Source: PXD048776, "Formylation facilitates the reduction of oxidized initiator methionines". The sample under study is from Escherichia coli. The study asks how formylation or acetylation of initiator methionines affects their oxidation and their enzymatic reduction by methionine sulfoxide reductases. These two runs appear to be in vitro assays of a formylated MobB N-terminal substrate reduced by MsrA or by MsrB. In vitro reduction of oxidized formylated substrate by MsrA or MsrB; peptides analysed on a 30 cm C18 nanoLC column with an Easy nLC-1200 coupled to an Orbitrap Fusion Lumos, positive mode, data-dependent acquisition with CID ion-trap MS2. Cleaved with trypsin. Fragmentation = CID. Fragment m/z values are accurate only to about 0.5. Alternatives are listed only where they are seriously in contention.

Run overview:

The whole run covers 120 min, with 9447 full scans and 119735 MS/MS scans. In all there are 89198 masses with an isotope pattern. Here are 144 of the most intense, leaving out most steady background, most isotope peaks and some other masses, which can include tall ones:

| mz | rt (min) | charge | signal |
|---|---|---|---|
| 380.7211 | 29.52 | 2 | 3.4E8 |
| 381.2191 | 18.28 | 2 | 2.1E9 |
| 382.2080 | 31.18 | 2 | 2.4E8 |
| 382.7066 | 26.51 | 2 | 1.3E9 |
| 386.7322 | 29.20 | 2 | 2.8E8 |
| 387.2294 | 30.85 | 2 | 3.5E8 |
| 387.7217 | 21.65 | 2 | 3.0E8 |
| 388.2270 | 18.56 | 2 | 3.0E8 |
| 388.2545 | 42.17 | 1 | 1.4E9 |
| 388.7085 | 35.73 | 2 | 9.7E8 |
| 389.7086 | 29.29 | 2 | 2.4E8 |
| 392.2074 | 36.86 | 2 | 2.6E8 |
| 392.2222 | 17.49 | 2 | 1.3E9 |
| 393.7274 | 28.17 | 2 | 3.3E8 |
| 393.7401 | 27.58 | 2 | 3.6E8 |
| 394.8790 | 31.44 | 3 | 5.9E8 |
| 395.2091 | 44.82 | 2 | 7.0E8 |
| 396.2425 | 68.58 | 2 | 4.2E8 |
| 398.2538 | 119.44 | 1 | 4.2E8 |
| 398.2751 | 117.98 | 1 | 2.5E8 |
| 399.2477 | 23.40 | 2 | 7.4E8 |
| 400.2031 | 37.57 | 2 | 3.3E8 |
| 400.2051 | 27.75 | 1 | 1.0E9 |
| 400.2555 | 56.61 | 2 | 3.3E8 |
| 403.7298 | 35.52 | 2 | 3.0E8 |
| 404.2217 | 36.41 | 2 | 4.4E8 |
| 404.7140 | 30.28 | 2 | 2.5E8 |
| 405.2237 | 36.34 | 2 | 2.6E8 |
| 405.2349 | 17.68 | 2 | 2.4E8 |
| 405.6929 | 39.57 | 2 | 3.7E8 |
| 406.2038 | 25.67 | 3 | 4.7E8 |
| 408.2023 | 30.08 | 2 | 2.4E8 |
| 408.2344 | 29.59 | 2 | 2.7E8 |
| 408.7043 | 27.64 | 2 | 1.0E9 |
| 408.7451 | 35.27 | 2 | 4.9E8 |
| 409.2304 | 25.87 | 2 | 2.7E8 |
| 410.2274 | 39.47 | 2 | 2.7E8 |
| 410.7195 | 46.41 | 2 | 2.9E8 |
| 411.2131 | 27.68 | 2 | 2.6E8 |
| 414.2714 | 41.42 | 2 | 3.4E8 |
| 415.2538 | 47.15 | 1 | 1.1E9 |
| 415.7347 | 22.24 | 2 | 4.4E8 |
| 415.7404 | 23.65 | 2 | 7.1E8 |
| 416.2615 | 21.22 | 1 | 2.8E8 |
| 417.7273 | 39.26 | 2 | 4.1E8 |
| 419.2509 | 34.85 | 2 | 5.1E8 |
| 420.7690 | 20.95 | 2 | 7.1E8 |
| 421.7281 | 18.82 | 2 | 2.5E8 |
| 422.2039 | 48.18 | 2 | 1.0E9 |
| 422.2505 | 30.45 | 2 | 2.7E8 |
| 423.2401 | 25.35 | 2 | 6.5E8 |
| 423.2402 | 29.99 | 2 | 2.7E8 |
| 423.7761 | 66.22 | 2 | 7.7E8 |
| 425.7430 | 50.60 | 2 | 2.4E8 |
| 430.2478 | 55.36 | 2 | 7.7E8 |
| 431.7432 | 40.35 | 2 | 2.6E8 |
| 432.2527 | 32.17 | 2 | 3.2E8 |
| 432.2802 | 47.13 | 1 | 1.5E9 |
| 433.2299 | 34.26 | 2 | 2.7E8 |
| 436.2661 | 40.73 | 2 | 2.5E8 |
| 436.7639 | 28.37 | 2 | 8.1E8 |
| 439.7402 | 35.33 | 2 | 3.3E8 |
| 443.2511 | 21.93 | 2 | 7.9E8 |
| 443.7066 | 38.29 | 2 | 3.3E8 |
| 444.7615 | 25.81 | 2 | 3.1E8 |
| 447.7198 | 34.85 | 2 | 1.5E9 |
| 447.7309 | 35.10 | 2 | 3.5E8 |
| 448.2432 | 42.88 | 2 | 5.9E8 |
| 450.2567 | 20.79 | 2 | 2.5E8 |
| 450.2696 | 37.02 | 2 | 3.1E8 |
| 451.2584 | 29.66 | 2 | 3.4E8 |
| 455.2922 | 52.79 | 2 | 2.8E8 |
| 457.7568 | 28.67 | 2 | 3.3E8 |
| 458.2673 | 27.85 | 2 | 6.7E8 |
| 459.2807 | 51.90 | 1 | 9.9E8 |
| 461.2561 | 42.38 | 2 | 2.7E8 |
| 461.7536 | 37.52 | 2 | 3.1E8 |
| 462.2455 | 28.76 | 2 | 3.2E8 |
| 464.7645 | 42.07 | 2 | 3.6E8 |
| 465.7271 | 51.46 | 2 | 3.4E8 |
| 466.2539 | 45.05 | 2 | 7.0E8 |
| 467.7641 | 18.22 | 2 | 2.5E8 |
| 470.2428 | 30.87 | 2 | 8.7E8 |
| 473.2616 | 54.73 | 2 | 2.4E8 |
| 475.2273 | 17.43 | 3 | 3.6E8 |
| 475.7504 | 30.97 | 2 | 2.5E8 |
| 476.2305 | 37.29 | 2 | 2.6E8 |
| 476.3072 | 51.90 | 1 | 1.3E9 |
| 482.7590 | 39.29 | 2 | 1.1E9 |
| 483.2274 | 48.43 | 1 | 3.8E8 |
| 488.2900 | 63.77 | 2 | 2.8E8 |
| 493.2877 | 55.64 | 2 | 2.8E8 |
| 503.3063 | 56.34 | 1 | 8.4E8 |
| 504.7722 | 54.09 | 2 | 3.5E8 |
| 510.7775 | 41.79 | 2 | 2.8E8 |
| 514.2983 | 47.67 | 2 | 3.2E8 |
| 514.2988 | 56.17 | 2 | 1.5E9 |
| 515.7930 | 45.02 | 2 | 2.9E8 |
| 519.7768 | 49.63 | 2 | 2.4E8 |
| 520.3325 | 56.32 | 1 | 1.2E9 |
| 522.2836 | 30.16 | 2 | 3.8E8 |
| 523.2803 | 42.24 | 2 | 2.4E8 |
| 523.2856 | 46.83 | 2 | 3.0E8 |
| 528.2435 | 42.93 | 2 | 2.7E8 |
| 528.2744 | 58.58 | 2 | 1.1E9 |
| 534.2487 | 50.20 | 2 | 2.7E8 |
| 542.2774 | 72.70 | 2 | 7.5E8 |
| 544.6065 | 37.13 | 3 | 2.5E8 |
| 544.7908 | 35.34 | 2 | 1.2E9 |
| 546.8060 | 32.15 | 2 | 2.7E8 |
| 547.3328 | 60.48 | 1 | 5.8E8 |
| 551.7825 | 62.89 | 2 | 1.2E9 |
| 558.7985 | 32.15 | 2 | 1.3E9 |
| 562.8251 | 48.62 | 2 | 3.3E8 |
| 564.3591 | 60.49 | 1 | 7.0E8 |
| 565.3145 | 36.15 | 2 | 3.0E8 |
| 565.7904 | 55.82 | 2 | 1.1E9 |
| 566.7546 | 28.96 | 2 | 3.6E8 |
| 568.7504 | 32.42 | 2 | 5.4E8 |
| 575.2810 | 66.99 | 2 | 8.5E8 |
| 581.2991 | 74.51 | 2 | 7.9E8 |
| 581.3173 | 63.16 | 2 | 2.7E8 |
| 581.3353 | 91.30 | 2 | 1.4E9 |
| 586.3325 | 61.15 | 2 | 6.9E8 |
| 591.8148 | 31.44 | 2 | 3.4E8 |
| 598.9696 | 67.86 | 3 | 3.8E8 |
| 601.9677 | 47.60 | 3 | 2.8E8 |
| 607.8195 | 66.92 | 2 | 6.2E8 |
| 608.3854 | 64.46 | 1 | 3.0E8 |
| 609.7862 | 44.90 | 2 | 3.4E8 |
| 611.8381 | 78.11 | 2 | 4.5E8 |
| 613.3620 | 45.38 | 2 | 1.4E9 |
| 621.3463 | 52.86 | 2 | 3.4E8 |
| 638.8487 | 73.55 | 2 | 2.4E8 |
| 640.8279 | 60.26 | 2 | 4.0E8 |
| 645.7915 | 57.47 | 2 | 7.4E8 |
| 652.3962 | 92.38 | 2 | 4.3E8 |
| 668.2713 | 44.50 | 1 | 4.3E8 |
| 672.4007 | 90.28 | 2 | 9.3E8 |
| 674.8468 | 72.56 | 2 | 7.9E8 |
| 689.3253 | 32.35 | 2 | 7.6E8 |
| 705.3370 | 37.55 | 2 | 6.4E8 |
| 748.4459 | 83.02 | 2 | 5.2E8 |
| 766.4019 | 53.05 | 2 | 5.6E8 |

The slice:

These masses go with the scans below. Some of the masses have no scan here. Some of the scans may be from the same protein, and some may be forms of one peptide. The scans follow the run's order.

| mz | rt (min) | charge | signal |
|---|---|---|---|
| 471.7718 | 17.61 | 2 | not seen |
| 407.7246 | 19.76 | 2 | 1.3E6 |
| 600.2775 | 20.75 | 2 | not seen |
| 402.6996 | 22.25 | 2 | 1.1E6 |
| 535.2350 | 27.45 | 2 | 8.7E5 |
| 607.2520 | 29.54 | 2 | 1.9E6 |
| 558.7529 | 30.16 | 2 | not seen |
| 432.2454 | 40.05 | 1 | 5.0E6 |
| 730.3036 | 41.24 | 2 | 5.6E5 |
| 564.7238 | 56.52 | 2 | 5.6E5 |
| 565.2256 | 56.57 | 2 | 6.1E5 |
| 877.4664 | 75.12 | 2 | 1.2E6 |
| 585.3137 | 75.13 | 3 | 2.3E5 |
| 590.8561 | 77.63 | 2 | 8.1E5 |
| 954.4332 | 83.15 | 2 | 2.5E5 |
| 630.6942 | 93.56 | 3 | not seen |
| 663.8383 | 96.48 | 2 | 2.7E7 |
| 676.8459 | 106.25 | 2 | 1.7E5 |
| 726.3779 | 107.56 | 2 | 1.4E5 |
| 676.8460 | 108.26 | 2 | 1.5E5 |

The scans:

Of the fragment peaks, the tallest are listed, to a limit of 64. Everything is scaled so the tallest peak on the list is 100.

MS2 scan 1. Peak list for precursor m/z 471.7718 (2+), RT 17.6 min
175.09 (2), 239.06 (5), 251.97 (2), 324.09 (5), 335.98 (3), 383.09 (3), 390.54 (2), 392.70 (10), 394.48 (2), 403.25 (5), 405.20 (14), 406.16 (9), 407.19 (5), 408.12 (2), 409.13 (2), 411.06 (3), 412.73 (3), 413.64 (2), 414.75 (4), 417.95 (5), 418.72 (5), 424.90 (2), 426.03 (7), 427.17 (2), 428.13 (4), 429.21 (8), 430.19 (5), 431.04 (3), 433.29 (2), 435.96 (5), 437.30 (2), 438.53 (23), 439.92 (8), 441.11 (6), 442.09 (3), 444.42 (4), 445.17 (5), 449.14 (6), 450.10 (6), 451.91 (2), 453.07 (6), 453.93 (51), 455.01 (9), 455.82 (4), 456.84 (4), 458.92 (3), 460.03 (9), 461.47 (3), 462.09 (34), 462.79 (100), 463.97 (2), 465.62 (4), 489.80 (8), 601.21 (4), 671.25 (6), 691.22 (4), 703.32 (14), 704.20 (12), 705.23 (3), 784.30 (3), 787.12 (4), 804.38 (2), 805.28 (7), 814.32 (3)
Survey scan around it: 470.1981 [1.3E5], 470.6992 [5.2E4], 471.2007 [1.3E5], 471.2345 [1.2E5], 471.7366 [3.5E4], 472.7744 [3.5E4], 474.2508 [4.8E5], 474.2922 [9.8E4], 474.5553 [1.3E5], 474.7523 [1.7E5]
Best hit: SALNQPGKK
Estimated probability: 30%
Assignments: 392.70 [y7^2+]; 429.21 [y4]; 462.79 [precursor-18^2+]

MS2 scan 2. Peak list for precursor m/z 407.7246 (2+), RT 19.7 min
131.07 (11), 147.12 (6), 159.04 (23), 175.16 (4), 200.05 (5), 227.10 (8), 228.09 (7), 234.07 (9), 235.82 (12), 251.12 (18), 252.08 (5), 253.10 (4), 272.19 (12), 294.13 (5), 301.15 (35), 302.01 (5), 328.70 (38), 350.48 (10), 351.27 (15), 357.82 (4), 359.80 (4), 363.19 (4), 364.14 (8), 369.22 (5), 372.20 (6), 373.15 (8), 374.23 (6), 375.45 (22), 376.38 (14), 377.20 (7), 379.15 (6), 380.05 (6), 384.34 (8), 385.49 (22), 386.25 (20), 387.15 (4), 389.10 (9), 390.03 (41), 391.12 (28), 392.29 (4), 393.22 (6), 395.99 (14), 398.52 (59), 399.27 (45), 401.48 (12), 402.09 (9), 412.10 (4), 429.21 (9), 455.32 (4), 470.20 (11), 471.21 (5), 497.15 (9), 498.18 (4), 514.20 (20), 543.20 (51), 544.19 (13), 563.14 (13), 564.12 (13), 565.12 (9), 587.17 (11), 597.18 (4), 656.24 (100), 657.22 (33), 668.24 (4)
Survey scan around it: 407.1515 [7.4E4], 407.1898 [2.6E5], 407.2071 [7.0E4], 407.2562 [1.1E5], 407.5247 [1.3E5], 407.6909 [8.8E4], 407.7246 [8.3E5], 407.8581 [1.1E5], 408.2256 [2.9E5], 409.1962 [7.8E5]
Best hit: SALNQPGK
Estimated probability: 99%
Assignments: 131.07 [a2]; 147.12 [y1]; 159.04 [b2]; 272.19 [b3]; 301.15 [y3]; 328.70 [y6^2+]; 364.14 [y7^2+]; 369.22 [b4-17]; 398.52 [precursor-18^2+]; 412.10 [y4-17]; 429.21 [y4]; 497.15 [b5-17]; 514.20 [b5]; 543.20 [y5]; 544.19 [y5 iso1]; 656.24 [y6]; 657.22 [y6 iso1]; 668.24 [b7]

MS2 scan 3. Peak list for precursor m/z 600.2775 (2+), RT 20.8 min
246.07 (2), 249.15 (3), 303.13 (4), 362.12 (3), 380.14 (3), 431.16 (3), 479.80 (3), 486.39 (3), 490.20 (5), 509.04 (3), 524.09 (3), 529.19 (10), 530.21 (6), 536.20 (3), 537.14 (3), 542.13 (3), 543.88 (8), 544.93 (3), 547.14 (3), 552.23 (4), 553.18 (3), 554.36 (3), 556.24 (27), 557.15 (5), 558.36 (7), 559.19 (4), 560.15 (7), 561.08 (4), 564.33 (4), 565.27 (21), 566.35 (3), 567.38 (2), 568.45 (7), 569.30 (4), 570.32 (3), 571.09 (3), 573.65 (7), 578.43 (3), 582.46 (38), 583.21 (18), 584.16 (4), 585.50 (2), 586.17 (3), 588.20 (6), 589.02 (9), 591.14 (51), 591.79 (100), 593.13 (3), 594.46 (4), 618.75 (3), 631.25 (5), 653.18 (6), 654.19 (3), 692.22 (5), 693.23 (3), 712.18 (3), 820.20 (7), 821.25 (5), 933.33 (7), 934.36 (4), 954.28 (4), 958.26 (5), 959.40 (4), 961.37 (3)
Best hit: EHLQM[Dioxidation]PEQR
Estimated probability: 90%
Assignments: 249.15 [b2-18]; 303.13 [y2]; 362.12 [b3-18]; 380.14 [b3]; 490.20 [b4-18]; 529.19 [y4]; 591.14 [precursor-18^2+]; 653.18 [b5-18]; 692.22 [y5]; 820.20 [y6]; 933.33 [y7]; 934.36 [y7 iso1]

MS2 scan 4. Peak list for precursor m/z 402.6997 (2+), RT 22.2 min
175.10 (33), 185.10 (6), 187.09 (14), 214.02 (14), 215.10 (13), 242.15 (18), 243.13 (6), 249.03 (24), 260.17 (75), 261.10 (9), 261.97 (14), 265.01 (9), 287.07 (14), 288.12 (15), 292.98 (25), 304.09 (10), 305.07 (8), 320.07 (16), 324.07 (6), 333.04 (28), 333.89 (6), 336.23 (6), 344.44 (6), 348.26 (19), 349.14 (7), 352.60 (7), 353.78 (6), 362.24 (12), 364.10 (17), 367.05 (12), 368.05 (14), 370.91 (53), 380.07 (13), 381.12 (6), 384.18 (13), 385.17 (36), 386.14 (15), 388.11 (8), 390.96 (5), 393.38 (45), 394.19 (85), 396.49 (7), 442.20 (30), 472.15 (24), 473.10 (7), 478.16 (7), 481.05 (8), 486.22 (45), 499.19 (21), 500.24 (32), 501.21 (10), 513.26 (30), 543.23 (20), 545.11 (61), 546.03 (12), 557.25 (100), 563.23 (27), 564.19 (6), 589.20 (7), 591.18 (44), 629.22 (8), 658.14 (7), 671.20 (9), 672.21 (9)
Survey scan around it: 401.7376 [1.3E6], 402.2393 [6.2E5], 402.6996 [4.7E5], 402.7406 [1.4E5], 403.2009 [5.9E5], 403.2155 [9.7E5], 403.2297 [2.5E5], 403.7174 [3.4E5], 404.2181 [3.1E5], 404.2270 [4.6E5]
Best hit: M[Oxidation]NAPDIK
Estimated probability: 90%
Assignments: 242.15 [y2-18]; 260.17 [y2]; 261.97 [b2]; 333.04 [b3]; 393.38 [precursor-18^2+]; 472.15 [y4]; 473.10 [y4 iso1]; 543.23 [y5]; 545.11 [b5]; 546.03 [b5 iso1]; 658.14 [b6]

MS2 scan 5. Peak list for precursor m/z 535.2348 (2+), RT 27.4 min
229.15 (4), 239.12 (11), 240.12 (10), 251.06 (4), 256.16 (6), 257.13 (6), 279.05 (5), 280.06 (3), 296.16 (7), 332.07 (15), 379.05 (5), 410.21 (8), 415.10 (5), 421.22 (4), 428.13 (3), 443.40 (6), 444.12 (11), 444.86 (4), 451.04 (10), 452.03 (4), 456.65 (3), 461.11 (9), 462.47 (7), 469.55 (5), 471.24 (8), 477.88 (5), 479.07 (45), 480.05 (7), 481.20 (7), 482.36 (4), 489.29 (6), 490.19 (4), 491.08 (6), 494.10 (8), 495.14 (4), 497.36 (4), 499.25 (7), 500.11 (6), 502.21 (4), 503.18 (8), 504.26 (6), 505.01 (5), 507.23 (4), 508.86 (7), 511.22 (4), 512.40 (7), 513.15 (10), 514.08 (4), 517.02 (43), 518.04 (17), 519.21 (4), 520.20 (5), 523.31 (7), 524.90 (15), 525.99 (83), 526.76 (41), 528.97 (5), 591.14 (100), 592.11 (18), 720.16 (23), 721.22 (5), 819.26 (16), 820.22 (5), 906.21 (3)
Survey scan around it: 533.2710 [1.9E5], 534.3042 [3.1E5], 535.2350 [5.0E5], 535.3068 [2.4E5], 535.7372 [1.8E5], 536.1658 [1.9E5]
Best hit: YSVEPN[Deamidated]GM[Oxidation]R
Estimated probability: 98%
Assignments: 251.06 [b2]; 332.07 [b3-18]; 379.05 [y3]; 461.11 [b4-18]; 479.07 [b4]; 480.05 [b4 iso1]; 494.10 [y4]; 495.14 [y4 iso1]; 525.99 [precursor-18^2+]; 591.14 [y5]; 592.11 [y5 iso1]; 720.16 [y6]; 721.22 [y6 iso1]; 819.26 [y7]; 820.22 [y7 iso1]; 906.21 [y8]

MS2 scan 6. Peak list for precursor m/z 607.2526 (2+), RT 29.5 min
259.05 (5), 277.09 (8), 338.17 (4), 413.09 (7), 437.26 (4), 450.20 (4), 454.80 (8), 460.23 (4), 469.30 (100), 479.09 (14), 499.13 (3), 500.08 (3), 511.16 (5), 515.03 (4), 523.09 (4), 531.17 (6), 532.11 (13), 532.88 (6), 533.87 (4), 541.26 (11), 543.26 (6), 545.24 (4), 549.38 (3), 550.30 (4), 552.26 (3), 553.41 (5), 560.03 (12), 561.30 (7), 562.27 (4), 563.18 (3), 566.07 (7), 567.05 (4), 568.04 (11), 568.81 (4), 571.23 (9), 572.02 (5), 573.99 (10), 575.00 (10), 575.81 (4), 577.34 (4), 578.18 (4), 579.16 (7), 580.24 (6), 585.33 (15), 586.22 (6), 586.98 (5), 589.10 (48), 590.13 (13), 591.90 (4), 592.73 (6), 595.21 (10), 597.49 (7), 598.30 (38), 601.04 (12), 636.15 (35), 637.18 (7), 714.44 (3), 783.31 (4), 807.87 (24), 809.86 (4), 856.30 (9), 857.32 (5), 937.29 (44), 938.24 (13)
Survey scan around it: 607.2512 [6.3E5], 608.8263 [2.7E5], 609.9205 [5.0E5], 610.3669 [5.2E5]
Best hit: EM[Oxidation]PGFGEQM[Oxidation]R
Estimated probability: 75%
Assignments: 259.05 [b2-18]; 277.09 [b2]; 413.09 [b4-18]; 450.20 [y3]; 469.30 [y8^2+]; 560.03 [b5-18]; 579.16 [y4]; 598.30 [precursor-18^2+]; 636.15 [y5]; 637.18 [y5 iso1]; 783.31 [y6]; 937.29 [y8]; 938.24 [y8 iso1]

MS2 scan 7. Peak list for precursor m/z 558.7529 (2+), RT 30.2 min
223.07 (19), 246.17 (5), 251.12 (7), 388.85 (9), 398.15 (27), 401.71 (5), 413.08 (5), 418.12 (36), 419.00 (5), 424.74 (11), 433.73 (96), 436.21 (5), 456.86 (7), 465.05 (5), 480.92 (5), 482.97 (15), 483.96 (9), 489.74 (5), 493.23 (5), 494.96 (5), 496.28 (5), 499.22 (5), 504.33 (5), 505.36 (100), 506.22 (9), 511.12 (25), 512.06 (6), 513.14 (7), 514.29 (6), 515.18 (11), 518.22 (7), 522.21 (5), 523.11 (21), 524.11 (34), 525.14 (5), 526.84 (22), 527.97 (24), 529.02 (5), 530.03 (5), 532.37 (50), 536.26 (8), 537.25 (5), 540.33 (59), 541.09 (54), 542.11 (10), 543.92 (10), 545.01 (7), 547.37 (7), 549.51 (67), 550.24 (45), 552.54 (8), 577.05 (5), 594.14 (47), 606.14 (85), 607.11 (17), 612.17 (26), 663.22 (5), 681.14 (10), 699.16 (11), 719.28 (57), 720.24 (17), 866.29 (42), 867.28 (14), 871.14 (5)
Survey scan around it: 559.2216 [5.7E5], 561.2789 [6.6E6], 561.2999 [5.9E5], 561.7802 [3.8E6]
Best hit: SYM[Oxidation]ITSN[Deamidated]GAR
Estimated probability: 95%
Assignments: 223.07 [a2]; 246.17 [y2]; 251.12 [b2]; 398.15 [b3]; 418.12 [y4]; 419.00 [y4 iso1]; 424.74 [y8-18^2+]; 433.73 [y8^2+]; 493.23 [b4-18]; 511.12 [b4]; 512.06 [b4 iso1]; 515.18 [y9^2+]; 549.51 [precursor-18^2+]; 594.14 [b5-18]; 606.14 [y6]; 607.11 [y6 iso1]; 612.17 [b5]; 681.14 [b6-18]; 699.16 [b6]; 719.28 [y7]; 720.24 [y7 iso1]; 866.29 [y8]; 867.28 [y8 iso1]; 871.14 [b8]

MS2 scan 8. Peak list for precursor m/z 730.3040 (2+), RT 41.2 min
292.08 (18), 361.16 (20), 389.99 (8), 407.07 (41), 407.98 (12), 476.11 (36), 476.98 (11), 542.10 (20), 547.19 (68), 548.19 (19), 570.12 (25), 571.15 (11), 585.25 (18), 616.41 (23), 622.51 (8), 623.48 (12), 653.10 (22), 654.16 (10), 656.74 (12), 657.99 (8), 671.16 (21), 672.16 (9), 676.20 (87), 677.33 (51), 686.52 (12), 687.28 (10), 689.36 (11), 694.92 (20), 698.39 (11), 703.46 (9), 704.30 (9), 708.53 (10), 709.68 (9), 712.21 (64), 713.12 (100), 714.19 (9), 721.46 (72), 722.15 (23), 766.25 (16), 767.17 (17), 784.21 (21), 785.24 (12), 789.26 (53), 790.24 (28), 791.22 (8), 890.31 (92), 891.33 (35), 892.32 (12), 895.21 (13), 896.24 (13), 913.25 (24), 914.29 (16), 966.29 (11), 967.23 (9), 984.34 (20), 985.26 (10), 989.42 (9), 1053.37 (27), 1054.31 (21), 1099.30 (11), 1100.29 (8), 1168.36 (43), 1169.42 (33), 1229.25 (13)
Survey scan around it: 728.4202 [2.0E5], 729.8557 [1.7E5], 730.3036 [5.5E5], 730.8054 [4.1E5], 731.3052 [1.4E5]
Best hit: M[Dioxidation]QDYTLEADEGR
Estimated probability: 85%
Assignments: 292.08 [b2]; 361.16 [y3]; 389.99 [b3-17]; 407.07 [b3]; 407.98 [b3 iso1]; 476.11 [y4]; 476.98 [y4 iso1]; 542.10 [a4]; 547.19 [y5]; 548.19 [y5 iso1]; 570.12 [b4]; 571.15 [b4 iso1]; 653.10 [b5-18]; 671.16 [b5]; 672.16 [b5 iso1]; 676.20 [y6]; 721.46 [precursor-18^2+]; 766.25 [b6-18]; 767.17 [b6-17]; 784.21 [b6]; 785.24 [b6 iso1]; 789.26 [y7]; 790.24 [y7 iso1]; 890.31 [y8]; 891.33 [y8 iso1]; 895.21 [b7-18]; 913.25 [b7]; 914.29 [b7 iso1]; 966.29 [b8-18]; 984.34 [b8]; 985.26 [b8 iso1]; 1053.37 [y9]; 1054.31 [y9 iso1]; 1099.30 [b9]; 1100.29 [b9 iso1]; 1168.36 [y10]; 1169.42 [y10 iso1]

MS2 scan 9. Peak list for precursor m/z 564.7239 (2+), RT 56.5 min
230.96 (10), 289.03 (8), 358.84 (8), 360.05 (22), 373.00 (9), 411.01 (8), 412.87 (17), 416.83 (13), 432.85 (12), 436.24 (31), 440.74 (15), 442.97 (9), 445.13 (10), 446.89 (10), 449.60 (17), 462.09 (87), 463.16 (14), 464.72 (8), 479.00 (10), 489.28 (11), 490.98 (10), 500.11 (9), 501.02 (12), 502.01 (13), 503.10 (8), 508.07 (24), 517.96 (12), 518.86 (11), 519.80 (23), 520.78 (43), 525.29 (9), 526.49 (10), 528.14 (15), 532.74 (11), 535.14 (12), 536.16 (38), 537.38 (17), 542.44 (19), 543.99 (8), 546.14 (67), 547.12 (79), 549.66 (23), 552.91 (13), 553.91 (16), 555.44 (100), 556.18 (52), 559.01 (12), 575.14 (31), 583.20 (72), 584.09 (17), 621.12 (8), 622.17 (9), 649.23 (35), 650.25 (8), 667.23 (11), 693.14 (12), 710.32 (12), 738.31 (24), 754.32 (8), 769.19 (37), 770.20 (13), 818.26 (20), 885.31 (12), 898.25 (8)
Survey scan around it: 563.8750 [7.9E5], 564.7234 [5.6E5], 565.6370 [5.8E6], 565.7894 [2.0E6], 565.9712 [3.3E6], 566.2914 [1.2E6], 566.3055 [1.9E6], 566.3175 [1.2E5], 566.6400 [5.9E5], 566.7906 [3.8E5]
Best hit: DDEWFM[Oxidation]NR
Estimated probability: 99%
Assignments: 230.96 [b2]; 289.03 [y2]; 360.05 [b3]; 436.24 [y3]; 528.14 [b4-18]; 546.14 [b4]; 555.44 [precursor-18^2+]; 583.20 [y4]; 584.09 [y4 iso1]; 693.14 [b5]; 769.19 [y5]; 770.20 [y5 iso1]; 898.25 [y6]

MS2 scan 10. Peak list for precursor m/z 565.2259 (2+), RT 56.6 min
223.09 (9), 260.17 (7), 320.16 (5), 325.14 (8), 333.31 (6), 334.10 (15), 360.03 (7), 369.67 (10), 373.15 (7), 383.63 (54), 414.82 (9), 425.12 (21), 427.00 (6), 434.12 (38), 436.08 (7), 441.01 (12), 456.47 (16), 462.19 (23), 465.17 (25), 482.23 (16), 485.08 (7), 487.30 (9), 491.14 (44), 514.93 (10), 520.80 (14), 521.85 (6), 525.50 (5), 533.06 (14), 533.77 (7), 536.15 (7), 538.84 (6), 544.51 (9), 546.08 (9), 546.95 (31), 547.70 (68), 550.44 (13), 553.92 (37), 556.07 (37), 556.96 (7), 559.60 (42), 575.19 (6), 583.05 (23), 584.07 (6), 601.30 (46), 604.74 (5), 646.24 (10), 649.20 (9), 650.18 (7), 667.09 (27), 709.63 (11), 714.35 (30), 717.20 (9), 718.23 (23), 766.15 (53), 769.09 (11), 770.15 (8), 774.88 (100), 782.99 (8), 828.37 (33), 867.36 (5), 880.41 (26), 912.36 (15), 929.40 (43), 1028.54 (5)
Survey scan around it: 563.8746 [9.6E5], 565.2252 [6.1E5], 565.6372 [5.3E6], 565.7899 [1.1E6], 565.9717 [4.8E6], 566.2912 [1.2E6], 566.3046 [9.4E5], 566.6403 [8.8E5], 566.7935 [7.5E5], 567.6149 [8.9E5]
Best hit: DDEWFM[Oxidation]NR isolated at M+1
Estimated probability: 25%
Assignments: 360.03 [b3]; 436.08 [y3]; 546.08 [b4]; 556.07 [precursor-18^2+]; 583.05 [y4]; 584.07 [y4 iso1]; 880.41 [y6-18]

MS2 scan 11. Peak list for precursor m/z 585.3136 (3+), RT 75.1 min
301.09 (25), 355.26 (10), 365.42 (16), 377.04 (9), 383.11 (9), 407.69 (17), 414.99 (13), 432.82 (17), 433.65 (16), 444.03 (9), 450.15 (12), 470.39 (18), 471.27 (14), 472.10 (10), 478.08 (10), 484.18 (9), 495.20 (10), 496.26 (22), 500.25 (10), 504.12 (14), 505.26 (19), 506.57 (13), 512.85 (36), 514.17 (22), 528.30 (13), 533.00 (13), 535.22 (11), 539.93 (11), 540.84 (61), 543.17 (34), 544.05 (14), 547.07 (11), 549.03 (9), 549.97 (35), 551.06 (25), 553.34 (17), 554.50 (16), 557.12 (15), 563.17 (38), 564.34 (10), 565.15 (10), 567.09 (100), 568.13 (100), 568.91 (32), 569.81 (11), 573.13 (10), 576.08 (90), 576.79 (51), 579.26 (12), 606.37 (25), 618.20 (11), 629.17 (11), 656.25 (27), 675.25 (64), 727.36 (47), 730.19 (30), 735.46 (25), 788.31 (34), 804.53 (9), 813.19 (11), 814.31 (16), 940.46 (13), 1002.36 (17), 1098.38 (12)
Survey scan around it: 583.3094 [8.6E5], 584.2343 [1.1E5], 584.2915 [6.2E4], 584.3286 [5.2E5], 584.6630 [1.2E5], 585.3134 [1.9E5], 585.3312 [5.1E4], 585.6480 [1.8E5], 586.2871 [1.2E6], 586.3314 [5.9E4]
Compared with scan 2, the neutral mass is about 939.48 Da heavier. Recurring here: that scan's y3, y5 and y6. Shifted by that mass: that scan's b2 to 1098.38 (b11 here).
Best hit: NGLAC[Carbamidomethyl]ITPISALNQPGK
Estimated probability: 99%
Assignments: 301.09 [y3]; 407.69 [y8^2+]; 512.85 [y10^2+]; 514.17 [b10^2+]; 540.84 [b11-18^2+]; 543.17 [y5]; 544.05 [y5 iso1]; 549.97 [b11^2+]; 563.17 [y11^2+]; 579.26 [precursor-18^3+]; 606.37 [b12^2+]; 629.17 [b6]; 656.25 [y6]; 727.36 [y7 or b14^2+]; 730.19 [b7]; 735.46 [y14^2+]; 804.53 [b16^2+]; 814.31 [y8]; 940.46 [b9]; 1098.38 [b11]

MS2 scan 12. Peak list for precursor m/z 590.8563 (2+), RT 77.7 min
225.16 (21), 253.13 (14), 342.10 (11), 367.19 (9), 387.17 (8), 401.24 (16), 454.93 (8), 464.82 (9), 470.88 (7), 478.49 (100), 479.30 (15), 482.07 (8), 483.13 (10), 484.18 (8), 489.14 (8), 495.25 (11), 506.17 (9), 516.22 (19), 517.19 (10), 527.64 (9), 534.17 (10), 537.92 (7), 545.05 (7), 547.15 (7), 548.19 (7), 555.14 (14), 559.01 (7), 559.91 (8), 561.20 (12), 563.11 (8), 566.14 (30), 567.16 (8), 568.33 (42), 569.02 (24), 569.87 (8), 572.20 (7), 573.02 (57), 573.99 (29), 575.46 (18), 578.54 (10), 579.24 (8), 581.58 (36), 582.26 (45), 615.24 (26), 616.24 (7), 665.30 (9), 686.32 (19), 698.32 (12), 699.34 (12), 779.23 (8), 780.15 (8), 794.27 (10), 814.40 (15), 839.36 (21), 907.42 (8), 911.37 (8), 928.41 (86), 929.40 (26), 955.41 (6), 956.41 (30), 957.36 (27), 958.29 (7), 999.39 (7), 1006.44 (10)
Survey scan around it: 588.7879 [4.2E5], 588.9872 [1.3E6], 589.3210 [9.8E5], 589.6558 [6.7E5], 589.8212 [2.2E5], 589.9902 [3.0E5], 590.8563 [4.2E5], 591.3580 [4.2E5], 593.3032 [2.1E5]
Best hit: [Delta:H(2)C(2)]-LINQAVEIVR
Estimated probability: 55%
Assignments: 225.16 [a2]; 253.13 [b2]; 367.19 [b3]; 387.17 [y3]; 464.82 [y8^2+]; 495.25 [b4]; 516.22 [y4]; 566.14 [b5]; 567.16 [b5 iso1]; 581.58 [precursor-18^2+]; 615.24 [y5]; 616.24 [y5 iso1]; 665.30 [b6]; 686.32 [y6]; 794.27 [b7]; 814.40 [y7]; 907.42 [b8]; 911.37 [y8-17]; 928.41 [y8]; 929.40 [y8 iso1]; 1006.44 [b9]

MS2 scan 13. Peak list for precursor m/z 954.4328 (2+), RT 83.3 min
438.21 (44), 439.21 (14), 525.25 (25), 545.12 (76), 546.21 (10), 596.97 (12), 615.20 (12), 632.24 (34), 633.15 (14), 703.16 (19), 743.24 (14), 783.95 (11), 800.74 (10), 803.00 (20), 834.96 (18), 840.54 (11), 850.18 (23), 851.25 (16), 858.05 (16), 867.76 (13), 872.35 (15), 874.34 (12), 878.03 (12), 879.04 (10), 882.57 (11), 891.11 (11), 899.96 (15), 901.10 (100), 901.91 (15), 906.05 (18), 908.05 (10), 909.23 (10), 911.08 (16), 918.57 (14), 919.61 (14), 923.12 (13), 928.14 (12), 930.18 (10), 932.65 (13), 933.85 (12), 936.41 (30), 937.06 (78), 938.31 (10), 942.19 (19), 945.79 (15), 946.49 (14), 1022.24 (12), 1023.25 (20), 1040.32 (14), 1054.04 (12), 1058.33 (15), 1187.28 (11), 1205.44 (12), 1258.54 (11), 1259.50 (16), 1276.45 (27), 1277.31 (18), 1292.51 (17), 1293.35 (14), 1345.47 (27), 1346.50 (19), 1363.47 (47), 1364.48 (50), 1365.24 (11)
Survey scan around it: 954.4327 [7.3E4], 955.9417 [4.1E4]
Best hit: EWEGLQDTVFASP[Oxidation]PC[Carbamidomethyl]R
Estimated probability: 20%
Could also be: EWEGLQDTVFASPP[Oxidation]C[Carbamidomethyl]R (20%)
Localization is not certain.
Assignments, assuming the first: 545.12 [y4]; 546.21 [y4 iso1]; 615.20 [b5]; 632.24 [y5]; 633.15 [y5 iso1]; 703.16 [y6]; 743.24 [b6]; 850.18 [y7]; 851.25 [y7 iso1]; 1040.32 [b9-18]; 1058.33 [b9]; 1205.44 [b10]; 1258.54 [b11-18]; 1259.50 [b11-17]; 1276.45 [b11]; 1277.31 [b11 iso1]; 1345.47 [b12-18]; 1363.47 [b12]

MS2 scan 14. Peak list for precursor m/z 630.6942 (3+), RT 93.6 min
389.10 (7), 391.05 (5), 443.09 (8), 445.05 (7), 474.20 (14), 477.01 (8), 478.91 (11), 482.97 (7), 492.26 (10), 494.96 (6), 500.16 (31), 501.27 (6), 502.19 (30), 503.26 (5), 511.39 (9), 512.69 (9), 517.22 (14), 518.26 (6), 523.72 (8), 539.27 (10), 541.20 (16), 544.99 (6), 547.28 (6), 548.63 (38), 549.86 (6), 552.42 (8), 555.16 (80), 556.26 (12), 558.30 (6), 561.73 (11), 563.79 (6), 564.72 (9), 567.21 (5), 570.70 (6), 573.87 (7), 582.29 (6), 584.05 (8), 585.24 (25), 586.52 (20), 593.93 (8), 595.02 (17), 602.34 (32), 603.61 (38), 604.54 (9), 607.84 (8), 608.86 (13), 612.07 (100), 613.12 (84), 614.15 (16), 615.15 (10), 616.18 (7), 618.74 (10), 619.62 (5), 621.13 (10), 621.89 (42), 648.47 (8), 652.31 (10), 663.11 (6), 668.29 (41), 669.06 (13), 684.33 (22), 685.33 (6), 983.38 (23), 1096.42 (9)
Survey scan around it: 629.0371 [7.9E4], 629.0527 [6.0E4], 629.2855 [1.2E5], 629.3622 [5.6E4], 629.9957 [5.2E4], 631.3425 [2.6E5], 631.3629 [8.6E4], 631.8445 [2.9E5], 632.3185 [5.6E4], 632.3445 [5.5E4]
Best hit: PGTTITIPSQLLLPDAPR
Estimated probability: 45%
Assignments: 595.02 [y11-18^2+]; 603.61 [y11^2+]; 612.07 [b12^2+]; 668.29 [y6]; 684.33 [b7]; 685.33 [b7 iso1]

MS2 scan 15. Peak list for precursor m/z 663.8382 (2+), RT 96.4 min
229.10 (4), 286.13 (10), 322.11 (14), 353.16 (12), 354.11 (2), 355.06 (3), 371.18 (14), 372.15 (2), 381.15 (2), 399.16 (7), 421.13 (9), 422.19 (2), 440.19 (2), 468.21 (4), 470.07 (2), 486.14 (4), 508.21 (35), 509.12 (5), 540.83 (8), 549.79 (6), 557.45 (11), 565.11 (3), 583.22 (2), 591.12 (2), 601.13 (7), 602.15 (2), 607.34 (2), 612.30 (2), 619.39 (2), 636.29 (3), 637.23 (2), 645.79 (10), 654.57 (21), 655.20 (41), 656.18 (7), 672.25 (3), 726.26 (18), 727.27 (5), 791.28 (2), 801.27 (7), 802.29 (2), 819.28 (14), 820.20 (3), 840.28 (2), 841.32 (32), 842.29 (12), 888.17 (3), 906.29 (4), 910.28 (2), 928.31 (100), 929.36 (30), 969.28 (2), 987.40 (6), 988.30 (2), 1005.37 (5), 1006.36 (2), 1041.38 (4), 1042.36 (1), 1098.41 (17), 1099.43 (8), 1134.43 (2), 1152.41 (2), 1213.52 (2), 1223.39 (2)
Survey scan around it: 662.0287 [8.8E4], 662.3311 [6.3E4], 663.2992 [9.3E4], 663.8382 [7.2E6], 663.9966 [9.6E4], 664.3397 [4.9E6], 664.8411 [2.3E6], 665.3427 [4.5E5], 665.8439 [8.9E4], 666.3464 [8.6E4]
Best hit: LDGLSDAFSVFR
Estimated probability: 99%
Assignments: 229.10 [b2]; 286.13 [b3]; 322.11 [y2]; 371.18 [a4]; 381.15 [b4-18]; 399.16 [b4]; 421.13 [y3]; 422.19 [y3 iso1]; 468.21 [b5-18]; 486.14 [b5]; 508.21 [y4]; 509.12 [y4 iso1]; 549.79 [y10^2+]; 583.22 [b6-18]; 601.13 [b6]; 602.15 [b6 iso1]; 607.34 [y11^2+]; 654.57 [precursor-18^2+]; 672.25 [b7]; 726.26 [y6]; 727.27 [y6 iso1]; 791.28 [a8]; 801.27 [b8-18]; 819.28 [b8]; 820.20 [b8 iso1]; 841.32 [y7]; 842.29 [y7 iso1]; 906.29 [b9]; 910.28 [y8-18]; 928.31 [y8]; 929.36 [y8 iso1]; 987.40 [b10-18]; 988.30 [b10-18 iso1]; 1005.37 [b10]; 1006.36 [b10 iso1]; 1041.38 [y9]; 1042.36 [y9 iso1]; 1098.41 [y10]; 1099.43 [y10 iso1]; 1134.43 [b11-18]; 1152.41 [b11]; 1213.52 [y11]

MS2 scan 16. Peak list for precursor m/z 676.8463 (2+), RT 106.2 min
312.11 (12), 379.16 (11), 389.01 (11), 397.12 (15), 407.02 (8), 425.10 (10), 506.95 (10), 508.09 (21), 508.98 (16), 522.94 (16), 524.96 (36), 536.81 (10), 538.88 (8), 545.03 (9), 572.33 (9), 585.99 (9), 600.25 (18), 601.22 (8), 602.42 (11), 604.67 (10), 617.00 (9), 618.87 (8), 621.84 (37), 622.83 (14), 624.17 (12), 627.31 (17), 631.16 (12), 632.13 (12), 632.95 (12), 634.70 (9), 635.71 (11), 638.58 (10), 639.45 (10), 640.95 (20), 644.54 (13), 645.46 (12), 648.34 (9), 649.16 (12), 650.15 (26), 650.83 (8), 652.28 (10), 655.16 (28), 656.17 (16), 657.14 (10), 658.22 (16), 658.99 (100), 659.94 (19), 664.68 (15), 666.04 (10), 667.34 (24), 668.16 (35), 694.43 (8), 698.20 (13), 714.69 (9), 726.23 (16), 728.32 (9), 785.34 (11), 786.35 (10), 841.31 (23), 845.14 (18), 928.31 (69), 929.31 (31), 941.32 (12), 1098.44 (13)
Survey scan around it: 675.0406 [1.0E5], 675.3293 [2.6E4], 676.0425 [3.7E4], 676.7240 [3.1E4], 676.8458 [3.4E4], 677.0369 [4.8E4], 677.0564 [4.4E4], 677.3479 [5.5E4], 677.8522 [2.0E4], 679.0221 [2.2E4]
Compared with scan 15, the neutral mass is about 26.02 Da heavier. Recurring here: scan 15's y4, y6, y7, y8 and y10. Shifted by that mass: scan 15's b3 to 312.11, b4 to 425.10, b7 to 698.20.
Best hit: [Delta:H(2)C(2)]-LDGLSDAFSVFR
Estimated probability: 85%
Assignments: 312.11 [b3]; 397.12 [a4]; 407.02 [b4-18]; 425.10 [b4]; 508.09 [y4]; 655.16 [y5]; 656.17 [y5 iso1]; 668.16 [precursor-18^2+]; 698.20 [b7]; 726.23 [y6]; 841.31 [y7]; 928.31 [y8]; 929.31 [y8 iso1]; 1098.44 [y10]

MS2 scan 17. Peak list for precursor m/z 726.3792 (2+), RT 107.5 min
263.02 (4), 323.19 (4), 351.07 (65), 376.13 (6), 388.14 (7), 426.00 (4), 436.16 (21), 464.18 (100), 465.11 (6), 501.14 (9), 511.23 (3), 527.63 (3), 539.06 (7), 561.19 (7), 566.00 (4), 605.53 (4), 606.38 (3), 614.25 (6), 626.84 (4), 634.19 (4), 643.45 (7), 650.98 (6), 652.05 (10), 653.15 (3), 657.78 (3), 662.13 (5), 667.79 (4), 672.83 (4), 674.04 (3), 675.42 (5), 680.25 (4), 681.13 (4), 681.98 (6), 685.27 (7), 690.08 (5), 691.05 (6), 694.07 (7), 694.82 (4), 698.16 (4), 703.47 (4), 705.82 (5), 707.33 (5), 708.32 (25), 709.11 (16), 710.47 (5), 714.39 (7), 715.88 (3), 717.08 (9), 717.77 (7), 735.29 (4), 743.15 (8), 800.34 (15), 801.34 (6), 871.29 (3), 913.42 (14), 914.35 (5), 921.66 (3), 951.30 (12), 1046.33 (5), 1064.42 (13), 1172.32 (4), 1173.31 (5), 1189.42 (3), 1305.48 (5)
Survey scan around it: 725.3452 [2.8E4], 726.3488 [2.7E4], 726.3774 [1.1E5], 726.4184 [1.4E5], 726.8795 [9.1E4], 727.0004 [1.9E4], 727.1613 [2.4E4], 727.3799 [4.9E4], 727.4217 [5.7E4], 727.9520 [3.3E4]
Best hit: DM[Dioxidation]M[Oxidation]LLDALIQLK
Estimated probability: 90%
Assignments: 388.14 [y3]; 426.00 [b3]; 501.14 [y4]; 539.06 [b4]; 614.25 [y5]; 634.19 [b5-18]; 652.05 [b5]; 653.15 [b5 iso1]; 685.27 [y6]; 717.08 [precursor-18^2+]; 800.34 [y7]; 801.34 [y7 iso1]; 913.42 [y8]; 914.35 [y8 iso1]; 951.30 [b8]; 1046.33 [b9-18]; 1064.42 [b9]; 1305.48 [b11]

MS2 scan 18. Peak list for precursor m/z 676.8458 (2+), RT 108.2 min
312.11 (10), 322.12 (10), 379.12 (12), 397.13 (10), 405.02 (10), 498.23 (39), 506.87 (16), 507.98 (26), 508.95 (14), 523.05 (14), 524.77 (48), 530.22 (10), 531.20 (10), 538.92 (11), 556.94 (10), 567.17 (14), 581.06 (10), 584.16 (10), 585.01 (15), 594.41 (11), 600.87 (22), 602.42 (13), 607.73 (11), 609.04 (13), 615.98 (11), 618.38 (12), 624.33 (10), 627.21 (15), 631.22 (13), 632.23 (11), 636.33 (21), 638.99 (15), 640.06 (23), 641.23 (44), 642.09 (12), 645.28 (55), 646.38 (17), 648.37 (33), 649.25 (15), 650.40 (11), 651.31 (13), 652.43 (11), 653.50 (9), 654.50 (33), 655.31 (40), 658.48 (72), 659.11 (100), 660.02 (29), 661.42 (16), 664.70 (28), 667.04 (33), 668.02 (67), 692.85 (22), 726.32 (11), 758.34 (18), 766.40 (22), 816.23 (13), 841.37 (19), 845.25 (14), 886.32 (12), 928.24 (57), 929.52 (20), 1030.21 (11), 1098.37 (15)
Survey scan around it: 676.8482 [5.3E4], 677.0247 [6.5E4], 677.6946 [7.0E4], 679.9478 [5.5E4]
Same precursor as scan 16, but 2 min later. Recurring here: scan 16's b3, y5, y6, y7, y8 and y10.
Best hit: [Delta:H(2)C(2)]-LDGLSDAFSVFR
Estimated probability: 85%
Assignments: 312.11 [b3]; 322.12 [y2]; 397.13 [a4]; 627.21 [b6]; 655.31 [y5]; 668.02 [precursor-18^2+]; 726.32 [y6]; 841.37 [y7]; 845.25 [b8]; 928.24 [y8]; 1098.37 [y10]

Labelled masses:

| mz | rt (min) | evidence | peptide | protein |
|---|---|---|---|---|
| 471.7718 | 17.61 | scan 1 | SALNQPGKK (only a guess) | sdhB, if the peptide is right |
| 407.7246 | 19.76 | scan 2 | SALNQPGK | sdhB |
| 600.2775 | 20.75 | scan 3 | EHLQM[Dioxidation]PEQR | sdhB |
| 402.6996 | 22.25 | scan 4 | M[Oxidation]NAPDIK | ynhG |
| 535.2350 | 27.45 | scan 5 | YSVEPN[Deamidated]GM[Oxidation]R | ynhG |
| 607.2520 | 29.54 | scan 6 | EM[Oxidation]PGFGEQM[Oxidation]R (uncertain) | mog, if the peptide is right |
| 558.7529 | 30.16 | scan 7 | SYM[Oxidation]ITSN[Deamidated]GAR | yigL |
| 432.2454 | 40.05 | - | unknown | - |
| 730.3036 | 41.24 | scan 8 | M[Dioxidation]QDYTLEADEGR | sdhB |
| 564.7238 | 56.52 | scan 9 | DDEWFM[Oxidation]NR | yigL |
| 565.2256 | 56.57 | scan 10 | DDEWFM[Oxidation]NR isolated at M+1 (only a guess) | yigL, if the peptide is right |
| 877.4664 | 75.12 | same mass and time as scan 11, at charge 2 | NGLAC[Carbamidomethyl]ITPISALNQPGK | sdhB |
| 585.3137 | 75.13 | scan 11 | NGLAC[Carbamidomethyl]ITPISALNQPGK | sdhB |
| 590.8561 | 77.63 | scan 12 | [Delta:H(2)C(2)]-LINQAVEIVR (uncertain) | yciO, if the peptide is right |
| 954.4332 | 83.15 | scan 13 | EWEGLQDTVFASP[Oxidation]PC[Carbamidomethyl]R (only a guess) | bolA, if the peptide is right |
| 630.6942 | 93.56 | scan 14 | PGTTITIPSQLLLPDAPR (only a guess) | ynhG, if the peptide is right |
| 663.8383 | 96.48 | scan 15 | LDGLSDAFSVFR | sdhB |
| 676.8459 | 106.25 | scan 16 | [Delta:H(2)C(2)]-LDGLSDAFSVFR | sdhB |
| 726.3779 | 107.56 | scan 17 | DM[Dioxidation]M[Oxidation]LLDALIQLK | sdhB |
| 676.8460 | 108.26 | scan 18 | [Delta:H(2)C(2)]-LDGLSDAFSVFR | sdhB |

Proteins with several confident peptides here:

- Scans 2, 3, 8, 11, 15, 16, 17 and 18: 6 peptides of Succinate dehydrogenase iron-sulfur subunit (sdhB, P07014). These scans cover residues 20-43, 71-87, 132-140 and 194-205 of its 238 residues. Scan 1 may belong here too.
- Scans 4 and 5: 2 peptides of Probable L,D-transpeptidase YnhG (ynhG, P76193). These scans cover residues 212-218 and 239-247 of its 334 residues. Scan 14 may belong here too.
- Scans 7 and 9: 2 peptides of Pyridoxal phosphate phosphatase YigL (yigL, Q8X8L6). These scans cover residues 60-69 and 108-115 of its 266 residues. Scan 10 may belong here too.